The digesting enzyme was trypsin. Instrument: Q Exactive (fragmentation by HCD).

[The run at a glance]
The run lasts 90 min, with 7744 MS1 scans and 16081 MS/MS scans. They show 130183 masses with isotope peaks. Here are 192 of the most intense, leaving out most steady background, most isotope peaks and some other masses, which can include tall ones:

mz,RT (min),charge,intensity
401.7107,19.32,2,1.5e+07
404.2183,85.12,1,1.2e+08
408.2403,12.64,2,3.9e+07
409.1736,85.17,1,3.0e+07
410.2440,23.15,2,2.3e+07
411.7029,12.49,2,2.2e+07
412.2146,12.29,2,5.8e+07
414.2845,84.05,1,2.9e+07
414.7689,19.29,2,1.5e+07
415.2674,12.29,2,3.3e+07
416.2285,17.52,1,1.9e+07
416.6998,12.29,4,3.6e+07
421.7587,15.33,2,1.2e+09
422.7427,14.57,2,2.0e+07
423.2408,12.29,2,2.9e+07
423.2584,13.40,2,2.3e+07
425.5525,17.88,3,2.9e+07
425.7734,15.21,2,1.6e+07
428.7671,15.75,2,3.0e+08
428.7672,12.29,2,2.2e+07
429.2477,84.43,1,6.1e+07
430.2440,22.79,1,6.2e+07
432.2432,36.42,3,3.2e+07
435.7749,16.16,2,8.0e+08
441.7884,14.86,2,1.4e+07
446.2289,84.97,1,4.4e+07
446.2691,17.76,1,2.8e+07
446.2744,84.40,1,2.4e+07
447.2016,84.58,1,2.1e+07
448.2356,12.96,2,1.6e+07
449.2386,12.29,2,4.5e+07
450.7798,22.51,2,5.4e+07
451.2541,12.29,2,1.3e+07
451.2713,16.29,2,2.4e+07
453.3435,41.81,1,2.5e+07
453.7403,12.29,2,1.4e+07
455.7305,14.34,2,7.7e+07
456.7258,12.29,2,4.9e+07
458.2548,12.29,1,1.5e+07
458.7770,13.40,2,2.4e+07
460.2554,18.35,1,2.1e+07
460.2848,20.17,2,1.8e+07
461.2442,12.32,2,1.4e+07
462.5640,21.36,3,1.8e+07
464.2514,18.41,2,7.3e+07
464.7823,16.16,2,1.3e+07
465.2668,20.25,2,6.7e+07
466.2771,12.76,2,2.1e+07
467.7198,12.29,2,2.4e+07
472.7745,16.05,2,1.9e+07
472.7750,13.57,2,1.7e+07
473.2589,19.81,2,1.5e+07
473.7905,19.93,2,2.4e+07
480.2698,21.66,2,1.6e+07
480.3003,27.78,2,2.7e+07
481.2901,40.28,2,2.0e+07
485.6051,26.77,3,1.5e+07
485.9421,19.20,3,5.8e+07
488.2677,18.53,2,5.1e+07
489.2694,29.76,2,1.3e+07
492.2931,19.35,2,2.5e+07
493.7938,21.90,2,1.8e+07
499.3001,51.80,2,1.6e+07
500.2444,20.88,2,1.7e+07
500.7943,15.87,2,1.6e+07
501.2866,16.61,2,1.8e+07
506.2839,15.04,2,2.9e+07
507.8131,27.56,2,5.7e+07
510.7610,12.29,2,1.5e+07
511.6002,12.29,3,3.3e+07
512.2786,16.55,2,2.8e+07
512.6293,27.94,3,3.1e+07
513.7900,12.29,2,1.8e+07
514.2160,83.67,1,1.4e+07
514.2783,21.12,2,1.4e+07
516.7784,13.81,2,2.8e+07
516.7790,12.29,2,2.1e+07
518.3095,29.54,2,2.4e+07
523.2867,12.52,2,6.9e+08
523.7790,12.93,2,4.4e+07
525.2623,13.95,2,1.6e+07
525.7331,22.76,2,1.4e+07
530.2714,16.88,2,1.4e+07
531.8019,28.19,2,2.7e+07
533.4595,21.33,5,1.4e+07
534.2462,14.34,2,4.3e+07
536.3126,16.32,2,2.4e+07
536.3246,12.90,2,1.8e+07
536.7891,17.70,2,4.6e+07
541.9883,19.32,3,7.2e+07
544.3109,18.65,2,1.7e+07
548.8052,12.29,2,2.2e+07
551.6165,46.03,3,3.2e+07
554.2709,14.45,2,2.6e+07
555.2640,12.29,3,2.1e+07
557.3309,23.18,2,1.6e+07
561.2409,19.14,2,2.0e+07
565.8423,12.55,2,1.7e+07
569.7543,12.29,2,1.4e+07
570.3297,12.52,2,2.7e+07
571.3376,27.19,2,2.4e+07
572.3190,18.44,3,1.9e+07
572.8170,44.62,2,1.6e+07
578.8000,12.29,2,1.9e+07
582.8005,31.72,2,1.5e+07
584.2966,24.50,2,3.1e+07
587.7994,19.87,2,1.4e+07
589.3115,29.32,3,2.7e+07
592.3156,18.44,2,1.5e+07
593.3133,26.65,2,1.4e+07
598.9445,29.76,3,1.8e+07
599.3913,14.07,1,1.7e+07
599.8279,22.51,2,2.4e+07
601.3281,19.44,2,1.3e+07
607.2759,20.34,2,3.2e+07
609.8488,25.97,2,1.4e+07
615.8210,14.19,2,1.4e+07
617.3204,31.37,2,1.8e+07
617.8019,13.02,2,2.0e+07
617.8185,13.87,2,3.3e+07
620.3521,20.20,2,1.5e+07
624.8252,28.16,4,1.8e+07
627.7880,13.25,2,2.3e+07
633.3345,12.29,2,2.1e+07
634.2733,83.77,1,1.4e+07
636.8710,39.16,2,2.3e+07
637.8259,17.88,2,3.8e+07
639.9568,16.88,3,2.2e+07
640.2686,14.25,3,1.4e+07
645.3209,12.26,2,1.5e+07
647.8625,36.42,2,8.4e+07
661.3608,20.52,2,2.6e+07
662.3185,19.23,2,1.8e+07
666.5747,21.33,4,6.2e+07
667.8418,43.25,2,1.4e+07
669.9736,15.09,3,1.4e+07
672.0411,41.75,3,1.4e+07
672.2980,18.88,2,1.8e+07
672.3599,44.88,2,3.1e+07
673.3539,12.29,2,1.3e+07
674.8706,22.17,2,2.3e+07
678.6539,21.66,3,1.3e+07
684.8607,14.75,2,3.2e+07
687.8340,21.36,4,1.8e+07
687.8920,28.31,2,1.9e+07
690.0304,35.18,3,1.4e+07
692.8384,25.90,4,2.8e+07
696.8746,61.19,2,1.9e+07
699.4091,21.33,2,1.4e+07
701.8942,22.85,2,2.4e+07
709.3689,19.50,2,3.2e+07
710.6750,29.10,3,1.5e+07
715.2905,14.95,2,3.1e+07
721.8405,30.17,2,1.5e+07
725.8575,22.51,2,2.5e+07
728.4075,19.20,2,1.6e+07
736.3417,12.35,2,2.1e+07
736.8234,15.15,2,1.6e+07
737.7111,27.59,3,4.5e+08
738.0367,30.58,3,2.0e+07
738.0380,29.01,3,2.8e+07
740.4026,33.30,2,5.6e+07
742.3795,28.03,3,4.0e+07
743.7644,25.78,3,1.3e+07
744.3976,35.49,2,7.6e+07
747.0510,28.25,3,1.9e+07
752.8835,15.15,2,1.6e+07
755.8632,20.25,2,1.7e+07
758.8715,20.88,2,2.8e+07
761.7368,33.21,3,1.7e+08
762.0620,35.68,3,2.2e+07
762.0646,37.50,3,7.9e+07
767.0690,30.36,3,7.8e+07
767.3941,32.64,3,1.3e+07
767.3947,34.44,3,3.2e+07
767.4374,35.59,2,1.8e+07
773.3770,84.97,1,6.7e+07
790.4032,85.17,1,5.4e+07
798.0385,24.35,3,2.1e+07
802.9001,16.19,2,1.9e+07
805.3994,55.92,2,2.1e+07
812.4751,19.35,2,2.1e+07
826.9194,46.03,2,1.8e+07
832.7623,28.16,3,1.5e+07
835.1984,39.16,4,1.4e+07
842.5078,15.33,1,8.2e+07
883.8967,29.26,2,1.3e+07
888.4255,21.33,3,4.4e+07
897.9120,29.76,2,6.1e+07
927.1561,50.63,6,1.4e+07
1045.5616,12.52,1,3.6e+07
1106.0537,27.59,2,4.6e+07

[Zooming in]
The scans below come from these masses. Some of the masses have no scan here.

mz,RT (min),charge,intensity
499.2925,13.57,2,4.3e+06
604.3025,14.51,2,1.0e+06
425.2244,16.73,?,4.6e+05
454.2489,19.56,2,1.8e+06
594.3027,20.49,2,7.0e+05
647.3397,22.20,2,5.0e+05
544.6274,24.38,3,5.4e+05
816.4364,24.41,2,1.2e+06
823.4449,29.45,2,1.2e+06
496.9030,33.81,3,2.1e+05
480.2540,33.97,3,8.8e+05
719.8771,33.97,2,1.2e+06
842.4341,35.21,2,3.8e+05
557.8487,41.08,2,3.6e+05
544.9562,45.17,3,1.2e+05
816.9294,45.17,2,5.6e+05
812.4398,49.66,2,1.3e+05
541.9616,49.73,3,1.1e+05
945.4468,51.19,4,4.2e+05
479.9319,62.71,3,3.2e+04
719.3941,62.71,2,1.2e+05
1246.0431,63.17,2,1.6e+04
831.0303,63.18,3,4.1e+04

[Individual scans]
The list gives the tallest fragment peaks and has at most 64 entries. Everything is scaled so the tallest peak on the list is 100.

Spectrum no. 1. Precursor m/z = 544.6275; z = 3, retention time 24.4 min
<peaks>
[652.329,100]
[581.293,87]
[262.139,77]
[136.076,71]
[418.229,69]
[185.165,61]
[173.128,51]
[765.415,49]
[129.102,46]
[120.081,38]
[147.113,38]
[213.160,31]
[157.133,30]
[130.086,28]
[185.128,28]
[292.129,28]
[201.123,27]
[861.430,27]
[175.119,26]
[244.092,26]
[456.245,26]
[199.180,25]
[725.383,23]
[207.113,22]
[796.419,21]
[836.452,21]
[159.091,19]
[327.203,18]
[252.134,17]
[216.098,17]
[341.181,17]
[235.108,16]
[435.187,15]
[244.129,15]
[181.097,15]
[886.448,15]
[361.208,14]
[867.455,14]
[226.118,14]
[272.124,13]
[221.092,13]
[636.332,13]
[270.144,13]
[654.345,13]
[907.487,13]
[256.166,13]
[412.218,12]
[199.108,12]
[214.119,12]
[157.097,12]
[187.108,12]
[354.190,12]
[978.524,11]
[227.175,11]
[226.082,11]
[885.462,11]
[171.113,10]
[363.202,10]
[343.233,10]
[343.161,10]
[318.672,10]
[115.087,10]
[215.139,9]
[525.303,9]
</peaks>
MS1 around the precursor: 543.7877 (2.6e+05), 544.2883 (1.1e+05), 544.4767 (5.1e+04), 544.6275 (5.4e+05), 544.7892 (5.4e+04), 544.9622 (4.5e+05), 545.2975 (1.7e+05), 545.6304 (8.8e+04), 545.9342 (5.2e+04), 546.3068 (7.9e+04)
Peak assignments: 147.113: y1 +K, 262.139: y2 +D, 361.208: y3 +V, 418.229: y4 +G, 581.293: y5 +Y, 652.329: y6 +A, 765.415: y7 +L, 836.452: y8 +A, 907.487: y9 +A, 978.524: y10 +A, 213.160: b2 +IV, 327.203: b3 +N, 456.245: b4 +E, 654.345: b6 +PT, 725.383: b7 +A, 796.419: b8 +A, 867.455: b9 +A, 129.102: y1-H2O, 130.086: y1-NH3, 244.129: y2-H2O, 636.332: b6-H2O, 185.165: a2, 157.097: int GV, 157.133: int AL-CO, 171.113: int PT-CO, 181.097: int PT-H2O, 185.128: int AL, 199.108: int PT, 207.113: int AY-CO, 214.119: int VN, 216.098: int NE-CO, 221.092: int YG, 226.082: int NE-H2O, 235.108: int AY, 244.092: int NE, 252.134: int PTA-H2O, 256.166: int AAL, 270.144: int PTA, 272.124: int GVD, 292.129: int AYG, 341.181: int PTAA, 343.161: int VNE, 412.218: int PTAAA, 435.187: int YGVD, 525.303: int PTAAAL, 136.076: immonium Y
Shortlist:
* IVNEPTAAALAYGVDK (0.99)

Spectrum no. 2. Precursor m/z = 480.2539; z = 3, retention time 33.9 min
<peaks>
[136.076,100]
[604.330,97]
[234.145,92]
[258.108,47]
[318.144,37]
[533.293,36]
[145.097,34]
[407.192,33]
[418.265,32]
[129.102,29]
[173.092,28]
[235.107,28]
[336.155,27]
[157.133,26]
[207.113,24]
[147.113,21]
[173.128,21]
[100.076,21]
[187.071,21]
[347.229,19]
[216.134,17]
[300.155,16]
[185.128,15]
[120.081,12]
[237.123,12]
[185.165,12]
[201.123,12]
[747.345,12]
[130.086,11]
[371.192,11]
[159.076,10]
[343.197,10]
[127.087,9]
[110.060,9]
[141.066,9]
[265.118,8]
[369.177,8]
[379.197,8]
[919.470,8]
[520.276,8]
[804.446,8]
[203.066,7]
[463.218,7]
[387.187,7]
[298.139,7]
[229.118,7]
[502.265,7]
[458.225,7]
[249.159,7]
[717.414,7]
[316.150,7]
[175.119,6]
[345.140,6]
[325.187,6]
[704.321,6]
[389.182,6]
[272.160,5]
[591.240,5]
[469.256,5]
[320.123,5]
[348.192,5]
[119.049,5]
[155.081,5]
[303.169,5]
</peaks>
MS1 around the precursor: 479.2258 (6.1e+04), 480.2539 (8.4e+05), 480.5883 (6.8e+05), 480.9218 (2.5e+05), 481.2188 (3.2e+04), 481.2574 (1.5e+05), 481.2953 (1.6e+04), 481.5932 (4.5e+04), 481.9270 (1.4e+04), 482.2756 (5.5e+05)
Peak assignments: 147.113: y1 +K, 234.145: y2 +S, 347.229: y3 +I, 418.265: y4 +A, 533.293: y5 +D, 804.446: y8 +AIS, 919.470: y9 +D, 173.092: b2 +AT, 336.155: b3 +Y, 407.192: b4 +A, 520.276: b5 +I, 129.102: y1-H2O, 130.086: y1-NH3, 216.134: y2-H2O, 201.123: y4-NH3++, 155.081: b2-H2O, 318.144: b3-H2O, 389.182: b4-H2O, 502.265: b5-H2O, 145.097: a2, 379.197: a4, 157.133: int AI-CO, 159.076: int DA-CO, 185.128: int AI, 187.071: int DA, 203.066: int SD, 207.113: int YA-CO, 229.118: int ID, 235.107: int YA, 237.123: int TY-CO, 265.118: int TY, 272.160: int AIS, 298.139: int ISD-H2O, 300.155: int AID, 316.150: int ISD, 348.192: int YAI, 371.192: int AIDA, 387.187: int DAIS, 463.218: int YAID, 136.076: immonium Y
Shortlist:
* ATYAIDAISDAISK (0.99)

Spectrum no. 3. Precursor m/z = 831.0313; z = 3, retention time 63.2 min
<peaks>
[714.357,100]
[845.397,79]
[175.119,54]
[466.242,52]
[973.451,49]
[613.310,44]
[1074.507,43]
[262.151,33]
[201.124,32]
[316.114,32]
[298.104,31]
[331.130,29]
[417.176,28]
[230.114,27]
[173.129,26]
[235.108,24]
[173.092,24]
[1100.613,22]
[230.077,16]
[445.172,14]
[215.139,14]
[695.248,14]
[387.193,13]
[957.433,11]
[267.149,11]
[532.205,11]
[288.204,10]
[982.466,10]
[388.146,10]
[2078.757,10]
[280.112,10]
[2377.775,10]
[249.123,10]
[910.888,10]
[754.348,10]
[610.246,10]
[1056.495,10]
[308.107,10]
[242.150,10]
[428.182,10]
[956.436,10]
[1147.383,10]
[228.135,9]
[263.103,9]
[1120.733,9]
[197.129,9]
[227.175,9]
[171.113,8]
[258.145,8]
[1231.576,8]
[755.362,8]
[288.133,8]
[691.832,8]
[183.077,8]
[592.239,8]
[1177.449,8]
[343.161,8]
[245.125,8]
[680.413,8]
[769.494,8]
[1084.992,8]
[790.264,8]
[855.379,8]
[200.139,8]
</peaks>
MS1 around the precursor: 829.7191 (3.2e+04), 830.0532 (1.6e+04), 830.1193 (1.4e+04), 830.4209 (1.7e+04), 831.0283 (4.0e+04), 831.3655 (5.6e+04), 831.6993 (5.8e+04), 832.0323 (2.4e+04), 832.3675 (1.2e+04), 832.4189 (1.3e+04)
Peak assignments: 175.119: y1 +R, 262.151: y2 +S, 466.242: y4 +GF, 613.310: y5 +F, 714.357: y6 +T, 845.397: y7 +M, 973.451: y8 +Q, 1074.507: y9 +T, 316.114: b3 +EAD, 610.246: b5 +FF, 245.125: y2-NH3, 956.436: y8-NH3, 1056.495: y9-H2O, 183.077: b2-H2O, 298.104: b3-H2O, 445.172: b4-H2O, 592.239: b5-H2O, 173.092: a2, 197.129: int LT-H2O, 215.139: int LT, 230.077: int ND, 230.114: int TQ, 235.108: int FS, 249.123: int TF, 263.103: int DF, 280.112: int FC[Carbamidomethyl]-CO, 308.107: int FC[Carbamidomethyl], 343.161: int NDL, 388.146: int GTND, 957.433: y8-NH3 isotope
Shortlist:
* EADFFC[Carbamidomethyl]FGTNDLTQMTFGFSR (0.99)

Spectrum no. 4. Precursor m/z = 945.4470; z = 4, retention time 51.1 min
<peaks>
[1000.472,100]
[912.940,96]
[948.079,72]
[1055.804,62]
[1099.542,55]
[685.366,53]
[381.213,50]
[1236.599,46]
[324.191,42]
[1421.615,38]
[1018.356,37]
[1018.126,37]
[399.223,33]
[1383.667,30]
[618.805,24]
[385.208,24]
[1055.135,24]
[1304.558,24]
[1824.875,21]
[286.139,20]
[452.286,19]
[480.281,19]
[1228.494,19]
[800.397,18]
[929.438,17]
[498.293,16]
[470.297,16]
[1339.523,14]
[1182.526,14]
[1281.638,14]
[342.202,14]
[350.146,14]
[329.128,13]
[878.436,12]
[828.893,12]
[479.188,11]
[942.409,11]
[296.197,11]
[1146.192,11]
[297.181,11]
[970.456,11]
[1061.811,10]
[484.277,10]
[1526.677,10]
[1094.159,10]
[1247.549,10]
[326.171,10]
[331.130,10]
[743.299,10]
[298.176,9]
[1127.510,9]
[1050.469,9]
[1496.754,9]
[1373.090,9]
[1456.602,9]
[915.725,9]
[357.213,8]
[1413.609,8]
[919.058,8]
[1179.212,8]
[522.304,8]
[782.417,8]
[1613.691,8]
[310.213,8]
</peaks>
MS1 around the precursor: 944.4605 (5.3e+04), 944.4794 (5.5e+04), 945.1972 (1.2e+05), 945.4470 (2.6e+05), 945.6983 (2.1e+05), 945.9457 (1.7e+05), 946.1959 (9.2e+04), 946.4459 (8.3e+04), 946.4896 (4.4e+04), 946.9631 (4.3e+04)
Peak assignments: 522.304: y4, 685.366: y5 +Y, 800.397: y6 +D, 929.438: y7 +E, 1000.472: y8 +A, 1099.542: y9 +V, 1236.599: y10 +H, 618.805: y10++, 1383.667: y11 +F, 1496.754: y12 +L, 828.893: y13++ +C[Carbamidomethyl], 1824.875: y15 +PA, 912.940: y15++, 970.456: y16++ +D, 1050.469: y17++ +C[Carbamidomethyl], 1182.526: y19++ +TY, 1304.558: y21++ +DE, 1373.090: y22++ +H, 915.725: y22+++, 1421.615: y23++ +P, 948.079: y23+++, 1526.677: y25++ +PL, 1018.126: y25+++, 1094.159: y27+++ +VE, 1146.192: y29+++ +GV, 1179.212: y30+++ +V, 342.202: b3 +EIV, 399.223: b4 +G, 498.293: b5 +V, 324.191: b3-H2O, 381.213: b4-H2O, 480.281: b5-H2O, 470.297: a5, 326.171: int VEP, 329.128: int PAC[Carbamidomethyl], 350.146: int PHD, 385.208: int GVVE, 479.188: int PHDE, 743.299: int PHDETY
Shortlist:
* EIVGVVEPLPHDETYC[Carbamidomethyl]DPAC[Carbamidomethyl]LFHVAEDYSFIR isolated at M+1 (0.99)

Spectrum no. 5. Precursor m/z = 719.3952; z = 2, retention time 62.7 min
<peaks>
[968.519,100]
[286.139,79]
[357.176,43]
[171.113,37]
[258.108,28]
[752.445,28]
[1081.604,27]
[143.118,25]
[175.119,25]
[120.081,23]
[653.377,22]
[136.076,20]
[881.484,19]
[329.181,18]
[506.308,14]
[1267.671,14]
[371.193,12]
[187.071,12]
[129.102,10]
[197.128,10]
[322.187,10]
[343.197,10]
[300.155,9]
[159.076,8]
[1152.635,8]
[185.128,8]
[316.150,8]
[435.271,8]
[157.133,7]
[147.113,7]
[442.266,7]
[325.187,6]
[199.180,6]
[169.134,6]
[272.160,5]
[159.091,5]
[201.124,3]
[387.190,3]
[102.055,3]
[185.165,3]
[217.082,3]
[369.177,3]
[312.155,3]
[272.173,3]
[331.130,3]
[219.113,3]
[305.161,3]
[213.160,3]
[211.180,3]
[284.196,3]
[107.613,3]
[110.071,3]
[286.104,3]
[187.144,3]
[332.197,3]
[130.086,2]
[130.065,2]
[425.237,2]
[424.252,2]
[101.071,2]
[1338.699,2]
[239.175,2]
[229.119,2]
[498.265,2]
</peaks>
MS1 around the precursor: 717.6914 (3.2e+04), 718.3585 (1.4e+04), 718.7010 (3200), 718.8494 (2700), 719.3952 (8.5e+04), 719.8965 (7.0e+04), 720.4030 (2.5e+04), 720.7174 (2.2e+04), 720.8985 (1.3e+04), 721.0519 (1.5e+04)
Peak assignments: 175.119: y1 +R, 322.187: y2 +F, 435.271: y3 +L, 968.519: y8, 1081.604: y9 +I, 1152.635: y10 +A, 1267.671: y11 +D, 1338.699: y12 +A, 171.113: b2 +VA, 286.139: b3 +D, 357.176: b4 +A, 305.161: y2-NH3, 425.237: y7-H2O++, 143.118: a2, 329.181: a4, 157.133: int AI-CO, 159.076: int AD-CO, 185.128: int AI, 187.071: int AD, 201.124: int DL-CO, 229.119: int DL, 258.108: int ADA, 272.160: int TAV, 300.155: int DAI, 371.193: int ADAI, 120.081: immonium F
Shortlist:
* VADAITAVFDLFR (0.99)

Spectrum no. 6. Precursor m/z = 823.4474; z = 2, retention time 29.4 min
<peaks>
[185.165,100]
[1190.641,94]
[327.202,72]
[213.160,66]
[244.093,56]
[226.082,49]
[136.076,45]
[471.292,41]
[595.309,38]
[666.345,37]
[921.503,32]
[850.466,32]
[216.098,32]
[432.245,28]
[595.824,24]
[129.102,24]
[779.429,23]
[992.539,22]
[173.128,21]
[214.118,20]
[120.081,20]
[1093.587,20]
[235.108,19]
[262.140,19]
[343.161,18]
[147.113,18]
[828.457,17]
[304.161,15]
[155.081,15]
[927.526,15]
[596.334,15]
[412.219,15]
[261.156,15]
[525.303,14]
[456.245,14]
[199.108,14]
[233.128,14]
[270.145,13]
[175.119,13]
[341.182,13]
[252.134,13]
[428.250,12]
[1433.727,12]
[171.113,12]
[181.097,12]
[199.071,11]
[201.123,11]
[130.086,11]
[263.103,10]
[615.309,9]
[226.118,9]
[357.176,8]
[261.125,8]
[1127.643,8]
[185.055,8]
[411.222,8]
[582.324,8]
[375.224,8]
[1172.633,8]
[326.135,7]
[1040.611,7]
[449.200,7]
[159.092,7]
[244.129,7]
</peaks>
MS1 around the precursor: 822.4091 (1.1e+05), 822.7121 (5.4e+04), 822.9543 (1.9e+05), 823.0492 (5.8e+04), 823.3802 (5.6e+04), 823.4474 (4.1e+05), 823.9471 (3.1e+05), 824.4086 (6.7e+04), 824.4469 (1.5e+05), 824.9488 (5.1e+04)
Peak assignments: none made
Shortlist: not identified

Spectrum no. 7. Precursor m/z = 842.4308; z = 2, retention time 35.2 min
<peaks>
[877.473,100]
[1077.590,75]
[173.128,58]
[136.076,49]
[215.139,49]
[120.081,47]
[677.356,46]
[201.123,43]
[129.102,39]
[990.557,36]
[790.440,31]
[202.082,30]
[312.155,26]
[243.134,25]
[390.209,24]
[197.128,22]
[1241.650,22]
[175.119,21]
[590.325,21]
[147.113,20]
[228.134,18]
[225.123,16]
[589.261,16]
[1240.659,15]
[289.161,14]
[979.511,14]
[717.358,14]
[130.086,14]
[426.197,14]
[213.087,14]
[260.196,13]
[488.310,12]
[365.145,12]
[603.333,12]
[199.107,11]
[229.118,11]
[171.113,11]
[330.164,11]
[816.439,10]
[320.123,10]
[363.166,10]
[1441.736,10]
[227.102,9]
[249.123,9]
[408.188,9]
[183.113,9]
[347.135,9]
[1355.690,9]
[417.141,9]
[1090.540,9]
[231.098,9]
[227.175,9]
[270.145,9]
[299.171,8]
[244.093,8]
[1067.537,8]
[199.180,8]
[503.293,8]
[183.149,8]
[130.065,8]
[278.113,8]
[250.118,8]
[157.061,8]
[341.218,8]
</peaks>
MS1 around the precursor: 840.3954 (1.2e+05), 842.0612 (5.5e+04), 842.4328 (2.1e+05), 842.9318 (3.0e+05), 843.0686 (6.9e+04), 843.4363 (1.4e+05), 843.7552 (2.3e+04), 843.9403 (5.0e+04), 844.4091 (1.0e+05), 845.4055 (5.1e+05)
Peak assignments: 175.119: y1 +R, 289.161: y3 +GG, 390.209: y4 +T, 503.293: y5 +L, 590.325: y6 +S, 677.356: y7 +S, 790.440: y8 +L, 877.473: y9 +S, 990.557: y10 +I, 1077.590: y11 +S, 1240.659: y12 +Y, 1441.736: y14 +SN, 243.134: b2 +EL, 330.164: b3 +S, 225.123: b2-H2O, 312.155: b3-H2O, 426.197: b4-H2O, 589.261: b5-H2O, 215.139: a2, 173.128: int LS-CO, 183.113: int LS-H2O, 201.123: int LS, 202.082: int SN, 250.118: int NY-CO, 278.113: int NY, 347.135: int SNY-H2O, 365.145: int SNY, 136.076: immonium Y
Shortlist:
* ELSNYSISLSSLTGGR (0.99)

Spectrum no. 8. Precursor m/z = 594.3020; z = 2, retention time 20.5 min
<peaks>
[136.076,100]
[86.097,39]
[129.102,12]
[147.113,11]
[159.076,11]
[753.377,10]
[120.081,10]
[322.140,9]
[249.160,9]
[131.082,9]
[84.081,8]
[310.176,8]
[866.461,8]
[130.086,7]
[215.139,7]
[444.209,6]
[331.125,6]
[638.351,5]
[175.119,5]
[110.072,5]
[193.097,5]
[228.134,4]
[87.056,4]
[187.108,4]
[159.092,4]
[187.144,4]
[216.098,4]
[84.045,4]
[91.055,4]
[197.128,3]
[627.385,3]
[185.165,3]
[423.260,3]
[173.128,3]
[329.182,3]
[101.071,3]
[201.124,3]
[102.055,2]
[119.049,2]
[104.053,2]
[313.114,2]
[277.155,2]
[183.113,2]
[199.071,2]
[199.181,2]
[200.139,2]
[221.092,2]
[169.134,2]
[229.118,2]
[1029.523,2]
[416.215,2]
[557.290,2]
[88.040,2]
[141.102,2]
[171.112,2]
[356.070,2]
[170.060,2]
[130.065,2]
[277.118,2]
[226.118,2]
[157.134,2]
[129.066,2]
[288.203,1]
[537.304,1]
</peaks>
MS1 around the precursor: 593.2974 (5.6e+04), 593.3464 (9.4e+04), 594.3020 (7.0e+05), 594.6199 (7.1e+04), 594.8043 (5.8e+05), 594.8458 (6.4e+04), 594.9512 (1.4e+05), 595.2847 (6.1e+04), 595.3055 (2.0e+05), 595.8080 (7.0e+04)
Peak assignments: 147.113: y1 +K, 310.176: y2 +Y, 423.260: y3 +L, 537.304: y4 +N, 638.351: y5 +T, 753.377: y6 +D, 866.461: y7 +L, 1029.523: y8 +Y, 159.076: b2 +TG, 322.140: b3 +Y, 129.102: y1-H2O, 130.086: y1-NH3, 131.082: a2, 193.097: int GY-CO, 200.139: int NL-CO, 201.124: int LD-CO, 216.098: int TN, 221.092: int GY, 228.134: int NL, 229.118: int LD, 249.160: int YL-CO, 277.155: int YL, 313.114: int DTN-H2O, 329.182: int TNL, 331.125: int DTN, 444.209: int LDTN, 84.081: immonium K-NH3, 86.097: immonium L/I, 87.056: immonium N, 88.040: immonium D, 136.076: immonium Y
Shortlist:
* TGYLDTNLYK (0.99)

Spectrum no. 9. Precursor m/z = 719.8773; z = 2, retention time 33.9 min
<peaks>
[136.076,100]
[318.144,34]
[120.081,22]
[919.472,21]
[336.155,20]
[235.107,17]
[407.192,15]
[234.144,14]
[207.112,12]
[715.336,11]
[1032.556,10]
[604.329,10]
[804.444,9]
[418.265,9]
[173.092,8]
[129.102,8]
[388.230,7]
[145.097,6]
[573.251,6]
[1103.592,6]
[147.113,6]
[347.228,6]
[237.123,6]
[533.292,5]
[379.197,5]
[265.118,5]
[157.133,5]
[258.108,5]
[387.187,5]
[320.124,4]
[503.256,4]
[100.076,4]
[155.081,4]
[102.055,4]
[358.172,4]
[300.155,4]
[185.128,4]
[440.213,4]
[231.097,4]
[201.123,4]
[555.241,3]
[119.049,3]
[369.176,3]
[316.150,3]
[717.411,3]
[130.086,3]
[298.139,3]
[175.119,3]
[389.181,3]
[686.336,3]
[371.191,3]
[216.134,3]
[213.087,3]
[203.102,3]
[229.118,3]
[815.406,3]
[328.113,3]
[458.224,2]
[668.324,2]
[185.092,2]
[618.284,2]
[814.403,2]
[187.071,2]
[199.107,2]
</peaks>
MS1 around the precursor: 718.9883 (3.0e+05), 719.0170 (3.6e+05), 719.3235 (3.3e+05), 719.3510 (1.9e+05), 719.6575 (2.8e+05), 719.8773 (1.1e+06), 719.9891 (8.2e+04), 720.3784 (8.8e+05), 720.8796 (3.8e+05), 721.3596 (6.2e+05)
Same neutral mass as scan 2, in a different charge state and at about the same time. Recurring here: scan 2's b4, y1, y2, y3, y4, y5, y8 and y9.
Peak assignments: 147.113: y1 +K, 234.144: y2 +S, 347.228: y3 +I, 418.265: y4 +A, 533.292: y5 +D, 804.444: y8 +AIS, 919.472: y9 +D, 1032.556: y10 +I, 1103.592: y11 +A, 173.092: b2 +AT, 336.155: b3 +Y, 407.192: b4 +A, 129.102: y1-H2O, 130.086: y1-NH3, 216.134: y2-H2O, 155.081: b2-H2O, 318.144: b3-H2O, 389.181: b4-H2O, 145.097: a2, 379.197: a4, 157.133: int AI-CO, 185.128: int AI, 187.071: int DA, 201.123: int IS, 207.112: int YA-CO, 229.118: int ID, 235.107: int YA, 237.123: int TY-CO, 265.118: int TY, 298.139: int ISD-H2O, 300.155: int AID, 316.150: int ISD, 371.191: int AIDA, 387.187: int DAIS, 136.076: immonium Y
Shortlist:
* ATYAIDAISDAISK (0.99)

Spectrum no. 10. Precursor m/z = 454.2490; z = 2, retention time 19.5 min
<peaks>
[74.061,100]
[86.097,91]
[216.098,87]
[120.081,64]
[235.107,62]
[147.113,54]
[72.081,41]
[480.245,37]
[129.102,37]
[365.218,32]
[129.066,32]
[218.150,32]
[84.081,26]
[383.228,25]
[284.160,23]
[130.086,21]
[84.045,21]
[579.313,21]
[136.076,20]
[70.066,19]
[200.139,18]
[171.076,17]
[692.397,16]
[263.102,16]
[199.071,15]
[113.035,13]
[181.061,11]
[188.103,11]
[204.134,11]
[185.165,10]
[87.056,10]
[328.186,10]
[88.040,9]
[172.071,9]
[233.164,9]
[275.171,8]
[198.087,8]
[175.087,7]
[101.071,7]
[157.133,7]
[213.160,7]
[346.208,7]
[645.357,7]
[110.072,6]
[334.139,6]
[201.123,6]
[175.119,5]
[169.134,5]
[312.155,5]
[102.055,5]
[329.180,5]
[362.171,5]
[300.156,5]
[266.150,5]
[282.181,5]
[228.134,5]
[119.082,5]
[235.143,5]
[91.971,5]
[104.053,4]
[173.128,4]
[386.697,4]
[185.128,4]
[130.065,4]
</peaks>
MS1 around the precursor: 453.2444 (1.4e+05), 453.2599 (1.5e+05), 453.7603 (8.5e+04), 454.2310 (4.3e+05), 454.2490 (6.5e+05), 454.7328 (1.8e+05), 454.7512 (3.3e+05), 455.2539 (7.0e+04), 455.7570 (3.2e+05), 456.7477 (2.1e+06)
Peak assignments: 147.113: y1 +K, 218.150: y2 +A, 365.218: y3 +F, 480.245: y4 +D, 579.313: y5 +V, 692.397: y6 +L, 216.098: b2 +TN, 329.180: b3 +L, 129.102: y1-H2O, 130.086: y1-NH3, 200.139: y2-H2O, 201.123: y2-NH3, 198.087: b2-H2O, 199.071: b2-NH3, 312.155: b3-NH3, 74.061: a1, 188.103: a2, 185.165: int LV-CO, 213.160: int LV, 228.134: int NL, 235.107: int DF-CO, 263.102: int DF, 328.186: int LVD, 334.139: int DFA, 362.171: int VDF, 72.081: immonium V, 84.081: immonium K-NH3, 86.097: immonium L/I, 87.056: immonium N, 88.040: immonium D, 120.081: immonium F
Shortlist:
* TNLVDFAK (0.95)

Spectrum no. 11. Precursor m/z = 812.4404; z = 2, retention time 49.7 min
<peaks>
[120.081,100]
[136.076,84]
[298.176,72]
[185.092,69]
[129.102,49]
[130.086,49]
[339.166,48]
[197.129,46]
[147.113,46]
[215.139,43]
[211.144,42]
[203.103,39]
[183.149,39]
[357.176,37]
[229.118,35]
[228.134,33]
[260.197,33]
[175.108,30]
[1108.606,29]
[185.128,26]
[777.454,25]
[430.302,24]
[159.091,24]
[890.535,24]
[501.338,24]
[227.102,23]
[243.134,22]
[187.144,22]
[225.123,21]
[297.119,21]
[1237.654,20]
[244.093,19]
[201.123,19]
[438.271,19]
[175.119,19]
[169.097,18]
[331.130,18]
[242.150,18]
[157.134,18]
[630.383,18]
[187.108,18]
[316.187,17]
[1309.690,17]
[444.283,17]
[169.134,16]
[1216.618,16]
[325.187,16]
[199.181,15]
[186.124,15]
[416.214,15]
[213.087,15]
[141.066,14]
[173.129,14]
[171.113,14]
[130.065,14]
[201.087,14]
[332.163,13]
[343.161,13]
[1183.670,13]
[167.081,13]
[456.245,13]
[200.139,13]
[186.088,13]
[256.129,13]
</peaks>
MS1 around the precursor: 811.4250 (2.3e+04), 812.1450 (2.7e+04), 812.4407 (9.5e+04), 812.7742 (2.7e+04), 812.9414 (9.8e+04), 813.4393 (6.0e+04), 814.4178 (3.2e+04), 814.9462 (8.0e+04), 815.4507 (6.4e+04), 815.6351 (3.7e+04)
Peak assignments: 147.113: y1 +K, 260.197: y2 +I, 430.302: y4 +GI, 501.338: y5 +A, 630.383: y6 +E, 777.454: y7 +F, 890.535: y8 +L, 1108.606: y10 +SM, 1237.654: y11 +E, 203.103: b2 +TT, 316.187: b3 +L, 129.102: y1-H2O, 130.086: y1-NH3, 185.092: b2-H2O, 298.176: b3-H2O, 175.108: a2, 242.150: int AGI, 332.163: int SML, 120.081: immonium F
Shortlist:
* TTLAESMLFEAGIIK (0.99)

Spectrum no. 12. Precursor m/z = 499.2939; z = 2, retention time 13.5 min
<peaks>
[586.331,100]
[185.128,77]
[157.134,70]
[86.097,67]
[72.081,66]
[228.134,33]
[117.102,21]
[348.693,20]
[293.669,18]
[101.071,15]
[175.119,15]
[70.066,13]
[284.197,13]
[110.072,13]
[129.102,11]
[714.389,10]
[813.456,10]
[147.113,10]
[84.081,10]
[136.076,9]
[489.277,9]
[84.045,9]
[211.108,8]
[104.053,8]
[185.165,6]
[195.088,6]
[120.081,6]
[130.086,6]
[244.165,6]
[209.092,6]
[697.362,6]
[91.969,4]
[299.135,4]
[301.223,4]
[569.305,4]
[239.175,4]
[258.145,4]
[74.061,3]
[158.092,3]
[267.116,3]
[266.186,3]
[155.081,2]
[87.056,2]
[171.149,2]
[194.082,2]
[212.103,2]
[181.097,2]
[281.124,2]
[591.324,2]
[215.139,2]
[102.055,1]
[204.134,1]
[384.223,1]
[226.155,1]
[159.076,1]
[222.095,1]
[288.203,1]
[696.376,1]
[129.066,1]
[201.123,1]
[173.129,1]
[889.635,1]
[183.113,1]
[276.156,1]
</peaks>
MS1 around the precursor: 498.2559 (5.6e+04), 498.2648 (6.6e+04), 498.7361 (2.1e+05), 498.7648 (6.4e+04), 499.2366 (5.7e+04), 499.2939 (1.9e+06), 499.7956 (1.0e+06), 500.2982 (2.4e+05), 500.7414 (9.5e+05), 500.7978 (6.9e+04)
Peak assignments: 175.119: y1 +R, 288.203: y2 +I, 489.277: y5 +GGS, 586.331: y6 +P, 293.669: y6++, 714.389: y7 +Q, 813.456: y8 +V, 185.128: b2 +AI, 284.197: b3 +V, 158.092: y1-NH3, 569.305: y6-NH3, 696.376: y7-H2O, 697.362: y7-NH3, 348.693: y7-H2O++, 266.186: b3-H2O, 157.134: a2, 155.081: int PG, 173.129: int SI-CO, 183.113: int SI-H2O, 201.123: int SI, 212.103: int PGG, 228.134: int VQ, 258.145: int GSI, 299.135: int PGGS, 70.066: immonium P, 72.081: immonium V, 84.045: immonium Q-NH3, 86.097: immonium L/I, 101.071: immonium Q
Shortlist:
* AIVQPGGSIR (0.99)

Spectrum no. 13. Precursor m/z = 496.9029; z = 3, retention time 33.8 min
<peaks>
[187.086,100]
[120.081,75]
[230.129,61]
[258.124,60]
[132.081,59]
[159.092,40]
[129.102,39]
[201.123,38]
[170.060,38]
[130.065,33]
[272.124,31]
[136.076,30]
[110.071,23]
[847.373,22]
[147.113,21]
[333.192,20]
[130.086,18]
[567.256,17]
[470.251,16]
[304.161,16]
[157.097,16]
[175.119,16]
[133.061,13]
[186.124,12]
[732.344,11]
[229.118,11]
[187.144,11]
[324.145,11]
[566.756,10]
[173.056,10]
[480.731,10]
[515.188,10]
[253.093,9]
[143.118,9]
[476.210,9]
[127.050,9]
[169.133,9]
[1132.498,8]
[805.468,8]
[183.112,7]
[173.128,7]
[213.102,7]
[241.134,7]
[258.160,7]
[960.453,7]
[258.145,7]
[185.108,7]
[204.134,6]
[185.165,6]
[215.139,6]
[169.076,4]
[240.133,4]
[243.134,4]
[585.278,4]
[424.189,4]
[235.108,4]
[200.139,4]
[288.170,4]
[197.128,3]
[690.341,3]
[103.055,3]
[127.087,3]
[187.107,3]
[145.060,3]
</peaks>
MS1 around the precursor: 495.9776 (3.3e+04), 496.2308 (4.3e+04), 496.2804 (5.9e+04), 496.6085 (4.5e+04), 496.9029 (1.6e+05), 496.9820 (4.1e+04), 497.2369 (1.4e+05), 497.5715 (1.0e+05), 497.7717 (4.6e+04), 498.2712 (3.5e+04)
Peak assignments: 147.113: y1 +K, 333.192: y2 +W, 470.251: y3 +H, 585.278: y4 +D, 732.344: y5 +F, 847.373: y6 +D, 424.189: y6++, 960.453: y7 +I, 480.731: y7++, 1132.498: y9 +GD, 566.756: y9++, 258.124: b2 +AW, 129.102: y1-H2O, 130.086: y1-NH3, 230.129: a2, 272.124: int VGD, 515.188: int DFDH, 110.071: immonium H, 120.081: immonium F, 159.092: immonium W
Shortlist:
* AWVGDIDFDHWK (0.98)

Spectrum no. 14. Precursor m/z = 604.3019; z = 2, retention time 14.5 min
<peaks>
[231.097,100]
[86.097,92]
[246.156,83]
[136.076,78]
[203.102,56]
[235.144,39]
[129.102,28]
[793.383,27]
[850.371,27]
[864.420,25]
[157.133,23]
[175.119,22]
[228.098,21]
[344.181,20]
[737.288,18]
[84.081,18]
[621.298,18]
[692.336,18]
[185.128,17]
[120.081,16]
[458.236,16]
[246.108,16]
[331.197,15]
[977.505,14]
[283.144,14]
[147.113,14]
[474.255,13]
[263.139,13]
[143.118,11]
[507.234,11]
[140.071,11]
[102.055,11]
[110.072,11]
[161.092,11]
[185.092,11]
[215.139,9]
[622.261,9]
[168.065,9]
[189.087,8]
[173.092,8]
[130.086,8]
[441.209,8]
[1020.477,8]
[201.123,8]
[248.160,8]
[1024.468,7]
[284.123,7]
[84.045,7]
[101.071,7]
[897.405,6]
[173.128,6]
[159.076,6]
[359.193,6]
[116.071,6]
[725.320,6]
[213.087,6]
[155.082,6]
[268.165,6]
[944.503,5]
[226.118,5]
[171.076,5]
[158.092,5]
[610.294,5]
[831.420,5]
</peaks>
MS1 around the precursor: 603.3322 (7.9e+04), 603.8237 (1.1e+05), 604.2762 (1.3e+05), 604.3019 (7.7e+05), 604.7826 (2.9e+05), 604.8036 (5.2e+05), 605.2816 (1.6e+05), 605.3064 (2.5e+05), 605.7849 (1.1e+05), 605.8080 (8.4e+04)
Peak assignments: 175.119: y1 +R, 246.156: y2 +A, 458.236: y4 +PD, 621.298: y5 +Y, 692.336: y6 +A, 793.383: y7 +T, 864.420: y8 +A, 977.505: y9 +L, 231.097: b2 +TE, 344.181: b3 +L, 158.092: y1-NH3, 441.209: y4-NH3, 213.087: b2-H2O, 203.102: a2, 155.082: int AT-H2O, 157.133: int LA-CO, 173.092: int AT, 185.128: int LA, 284.123: int PDA, 84.045: immonium E-H2O, 86.097: immonium L/I, 102.055: immonium E, 136.076: immonium Y
Shortlist:
* TELATAYPDAR (0.99)

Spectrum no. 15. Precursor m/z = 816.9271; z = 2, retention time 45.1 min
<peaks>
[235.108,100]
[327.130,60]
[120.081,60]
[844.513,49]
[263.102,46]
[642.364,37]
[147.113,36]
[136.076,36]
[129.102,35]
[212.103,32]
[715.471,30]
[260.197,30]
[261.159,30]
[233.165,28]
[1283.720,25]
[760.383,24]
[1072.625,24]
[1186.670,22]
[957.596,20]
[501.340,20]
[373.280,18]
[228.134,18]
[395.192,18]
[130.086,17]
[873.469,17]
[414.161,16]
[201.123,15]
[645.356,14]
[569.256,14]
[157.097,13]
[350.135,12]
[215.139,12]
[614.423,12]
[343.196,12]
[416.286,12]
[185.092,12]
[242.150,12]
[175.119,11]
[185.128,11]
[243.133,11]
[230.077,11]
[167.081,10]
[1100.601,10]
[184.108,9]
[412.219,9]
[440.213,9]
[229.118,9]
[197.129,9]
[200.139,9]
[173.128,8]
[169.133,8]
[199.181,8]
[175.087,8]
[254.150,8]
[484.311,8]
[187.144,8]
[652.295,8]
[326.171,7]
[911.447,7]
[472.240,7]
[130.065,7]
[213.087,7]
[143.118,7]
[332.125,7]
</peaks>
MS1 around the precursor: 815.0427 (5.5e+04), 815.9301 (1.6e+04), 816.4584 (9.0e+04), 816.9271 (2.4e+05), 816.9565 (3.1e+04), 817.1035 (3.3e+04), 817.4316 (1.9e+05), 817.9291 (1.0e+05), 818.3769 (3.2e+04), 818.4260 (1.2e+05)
Peak assignments: 147.113: y1 +K, 260.197: y2 +L, 373.280: y3 +I, 501.340: y4 +Q, 614.423: y5 +I, 715.471: y6 +T, 844.513: y7 +E, 957.596: y8 +I, 1072.625: y9 +D, 1186.670: y10 +N, 1283.720: y11 +P, 642.364: y11++, 263.102: b2 +DF, 350.135: b3 +S, 129.102: y1-H2O, 130.086: y1-NH3, 484.311: y4-NH3, 332.125: b3-H2O, 235.108: a2, 157.097: int SP-CO, 167.081: int SP-H2O, 184.108: int PN-CO, 185.092: int SP, 187.144: int TI-CO, 197.129: int TI-H2O, 201.123: int DI-CO, 212.103: int PN, 215.139: int TI, 229.118: int DI, 230.077: int ND, 242.150: int IQ, 243.133: int IE, 327.130: int PND, 343.196: int TIQ, 414.161: int SPND, 440.213: int PNDI, 472.240: int ETIQ, 569.256: int PNDIE, 120.081: immonium F
Shortlist:
* DFSPNDIETIQILK (0.99)

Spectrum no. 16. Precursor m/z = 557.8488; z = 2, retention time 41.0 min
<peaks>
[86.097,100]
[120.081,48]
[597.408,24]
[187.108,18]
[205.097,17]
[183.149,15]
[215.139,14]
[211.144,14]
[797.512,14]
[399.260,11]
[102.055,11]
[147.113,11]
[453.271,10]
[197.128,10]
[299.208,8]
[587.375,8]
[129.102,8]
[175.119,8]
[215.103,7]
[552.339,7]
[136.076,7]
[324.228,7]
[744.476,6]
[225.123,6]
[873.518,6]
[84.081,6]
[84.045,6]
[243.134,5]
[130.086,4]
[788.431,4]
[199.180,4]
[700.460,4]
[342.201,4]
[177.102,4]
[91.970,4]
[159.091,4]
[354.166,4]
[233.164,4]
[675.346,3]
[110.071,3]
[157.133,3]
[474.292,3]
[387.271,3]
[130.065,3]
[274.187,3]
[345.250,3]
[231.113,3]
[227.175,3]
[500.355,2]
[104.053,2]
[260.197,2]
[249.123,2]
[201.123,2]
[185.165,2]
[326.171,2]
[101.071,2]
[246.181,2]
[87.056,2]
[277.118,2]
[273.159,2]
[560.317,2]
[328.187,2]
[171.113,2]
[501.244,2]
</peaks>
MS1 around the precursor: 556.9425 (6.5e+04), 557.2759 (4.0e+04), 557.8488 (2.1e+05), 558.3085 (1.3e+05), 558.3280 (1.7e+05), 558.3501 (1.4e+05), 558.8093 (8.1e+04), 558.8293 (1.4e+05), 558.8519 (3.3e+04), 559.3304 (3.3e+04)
Peak assignments: 147.113: y1 +K, 246.181: y2 +V, 345.250: y3 +V, 474.292: y4 +E, 587.375: y5 +I, 700.460: y6 +I, 797.512: y7 +P, 399.260: y7++, 205.097: b2 +FG, 129.102: y1-H2O, 130.086: y1-NH3, 177.102: a2, 171.113: int GL, 183.149: int LP-CO, 199.180: int II-CO, 211.144: int LP, 215.139: int IE-CO, 225.123: int IE-H2O, 227.175: int II, 243.134: int IE, 324.228: int LPI, 328.187: int EVV, 342.201: int IEV, 453.271: int PIIE, 552.339: int PIIEV, 84.045: immonium E-H2O, 84.081: immonium K-NH3, 86.097: immonium L/I, 102.055: immonium E, 120.081: immonium F
Shortlist:
* FGLPIIEVVK (0.99)

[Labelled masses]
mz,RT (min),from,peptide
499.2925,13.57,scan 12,AIVQPGGSIR
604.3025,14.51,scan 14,TELATAYPDAR
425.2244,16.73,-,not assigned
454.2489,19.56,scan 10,TNLVDFAK
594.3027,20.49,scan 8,TGYLDTNLYK
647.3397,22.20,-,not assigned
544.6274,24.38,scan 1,IVNEPTAAALAYGVDK
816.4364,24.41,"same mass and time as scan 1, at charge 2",IVNEPTAAALAYGVDK
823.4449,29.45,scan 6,not assigned
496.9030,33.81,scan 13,AWVGDIDFDHWK
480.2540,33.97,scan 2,ATYAIDAISDAISK
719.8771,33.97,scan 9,ATYAIDAISDAISK
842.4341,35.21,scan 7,ELSNYSISLSSLTGGR
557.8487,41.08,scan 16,FGLPIIEVVK
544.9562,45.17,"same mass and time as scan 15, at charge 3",DFSPNDIETIQILK
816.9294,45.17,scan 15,DFSPNDIETIQILK
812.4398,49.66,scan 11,TTLAESMLFEAGIIK
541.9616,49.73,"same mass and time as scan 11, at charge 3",TTLAESMLFEAGIIK
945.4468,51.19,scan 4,EIVGVVEPLPHDETYC[Carbamidomethyl]DPAC[Carbamidomethyl]LFHVAEDYSFIR isolated at M+1
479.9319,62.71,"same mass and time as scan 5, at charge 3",VADAITAVFDLFR
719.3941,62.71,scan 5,VADAITAVFDLFR
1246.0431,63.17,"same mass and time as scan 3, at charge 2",EADFFC[Carbamidomethyl]FGTNDLTQMTFGFSR
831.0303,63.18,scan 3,EADFFC[Carbamidomethyl]FGTNDLTQMTFGFSR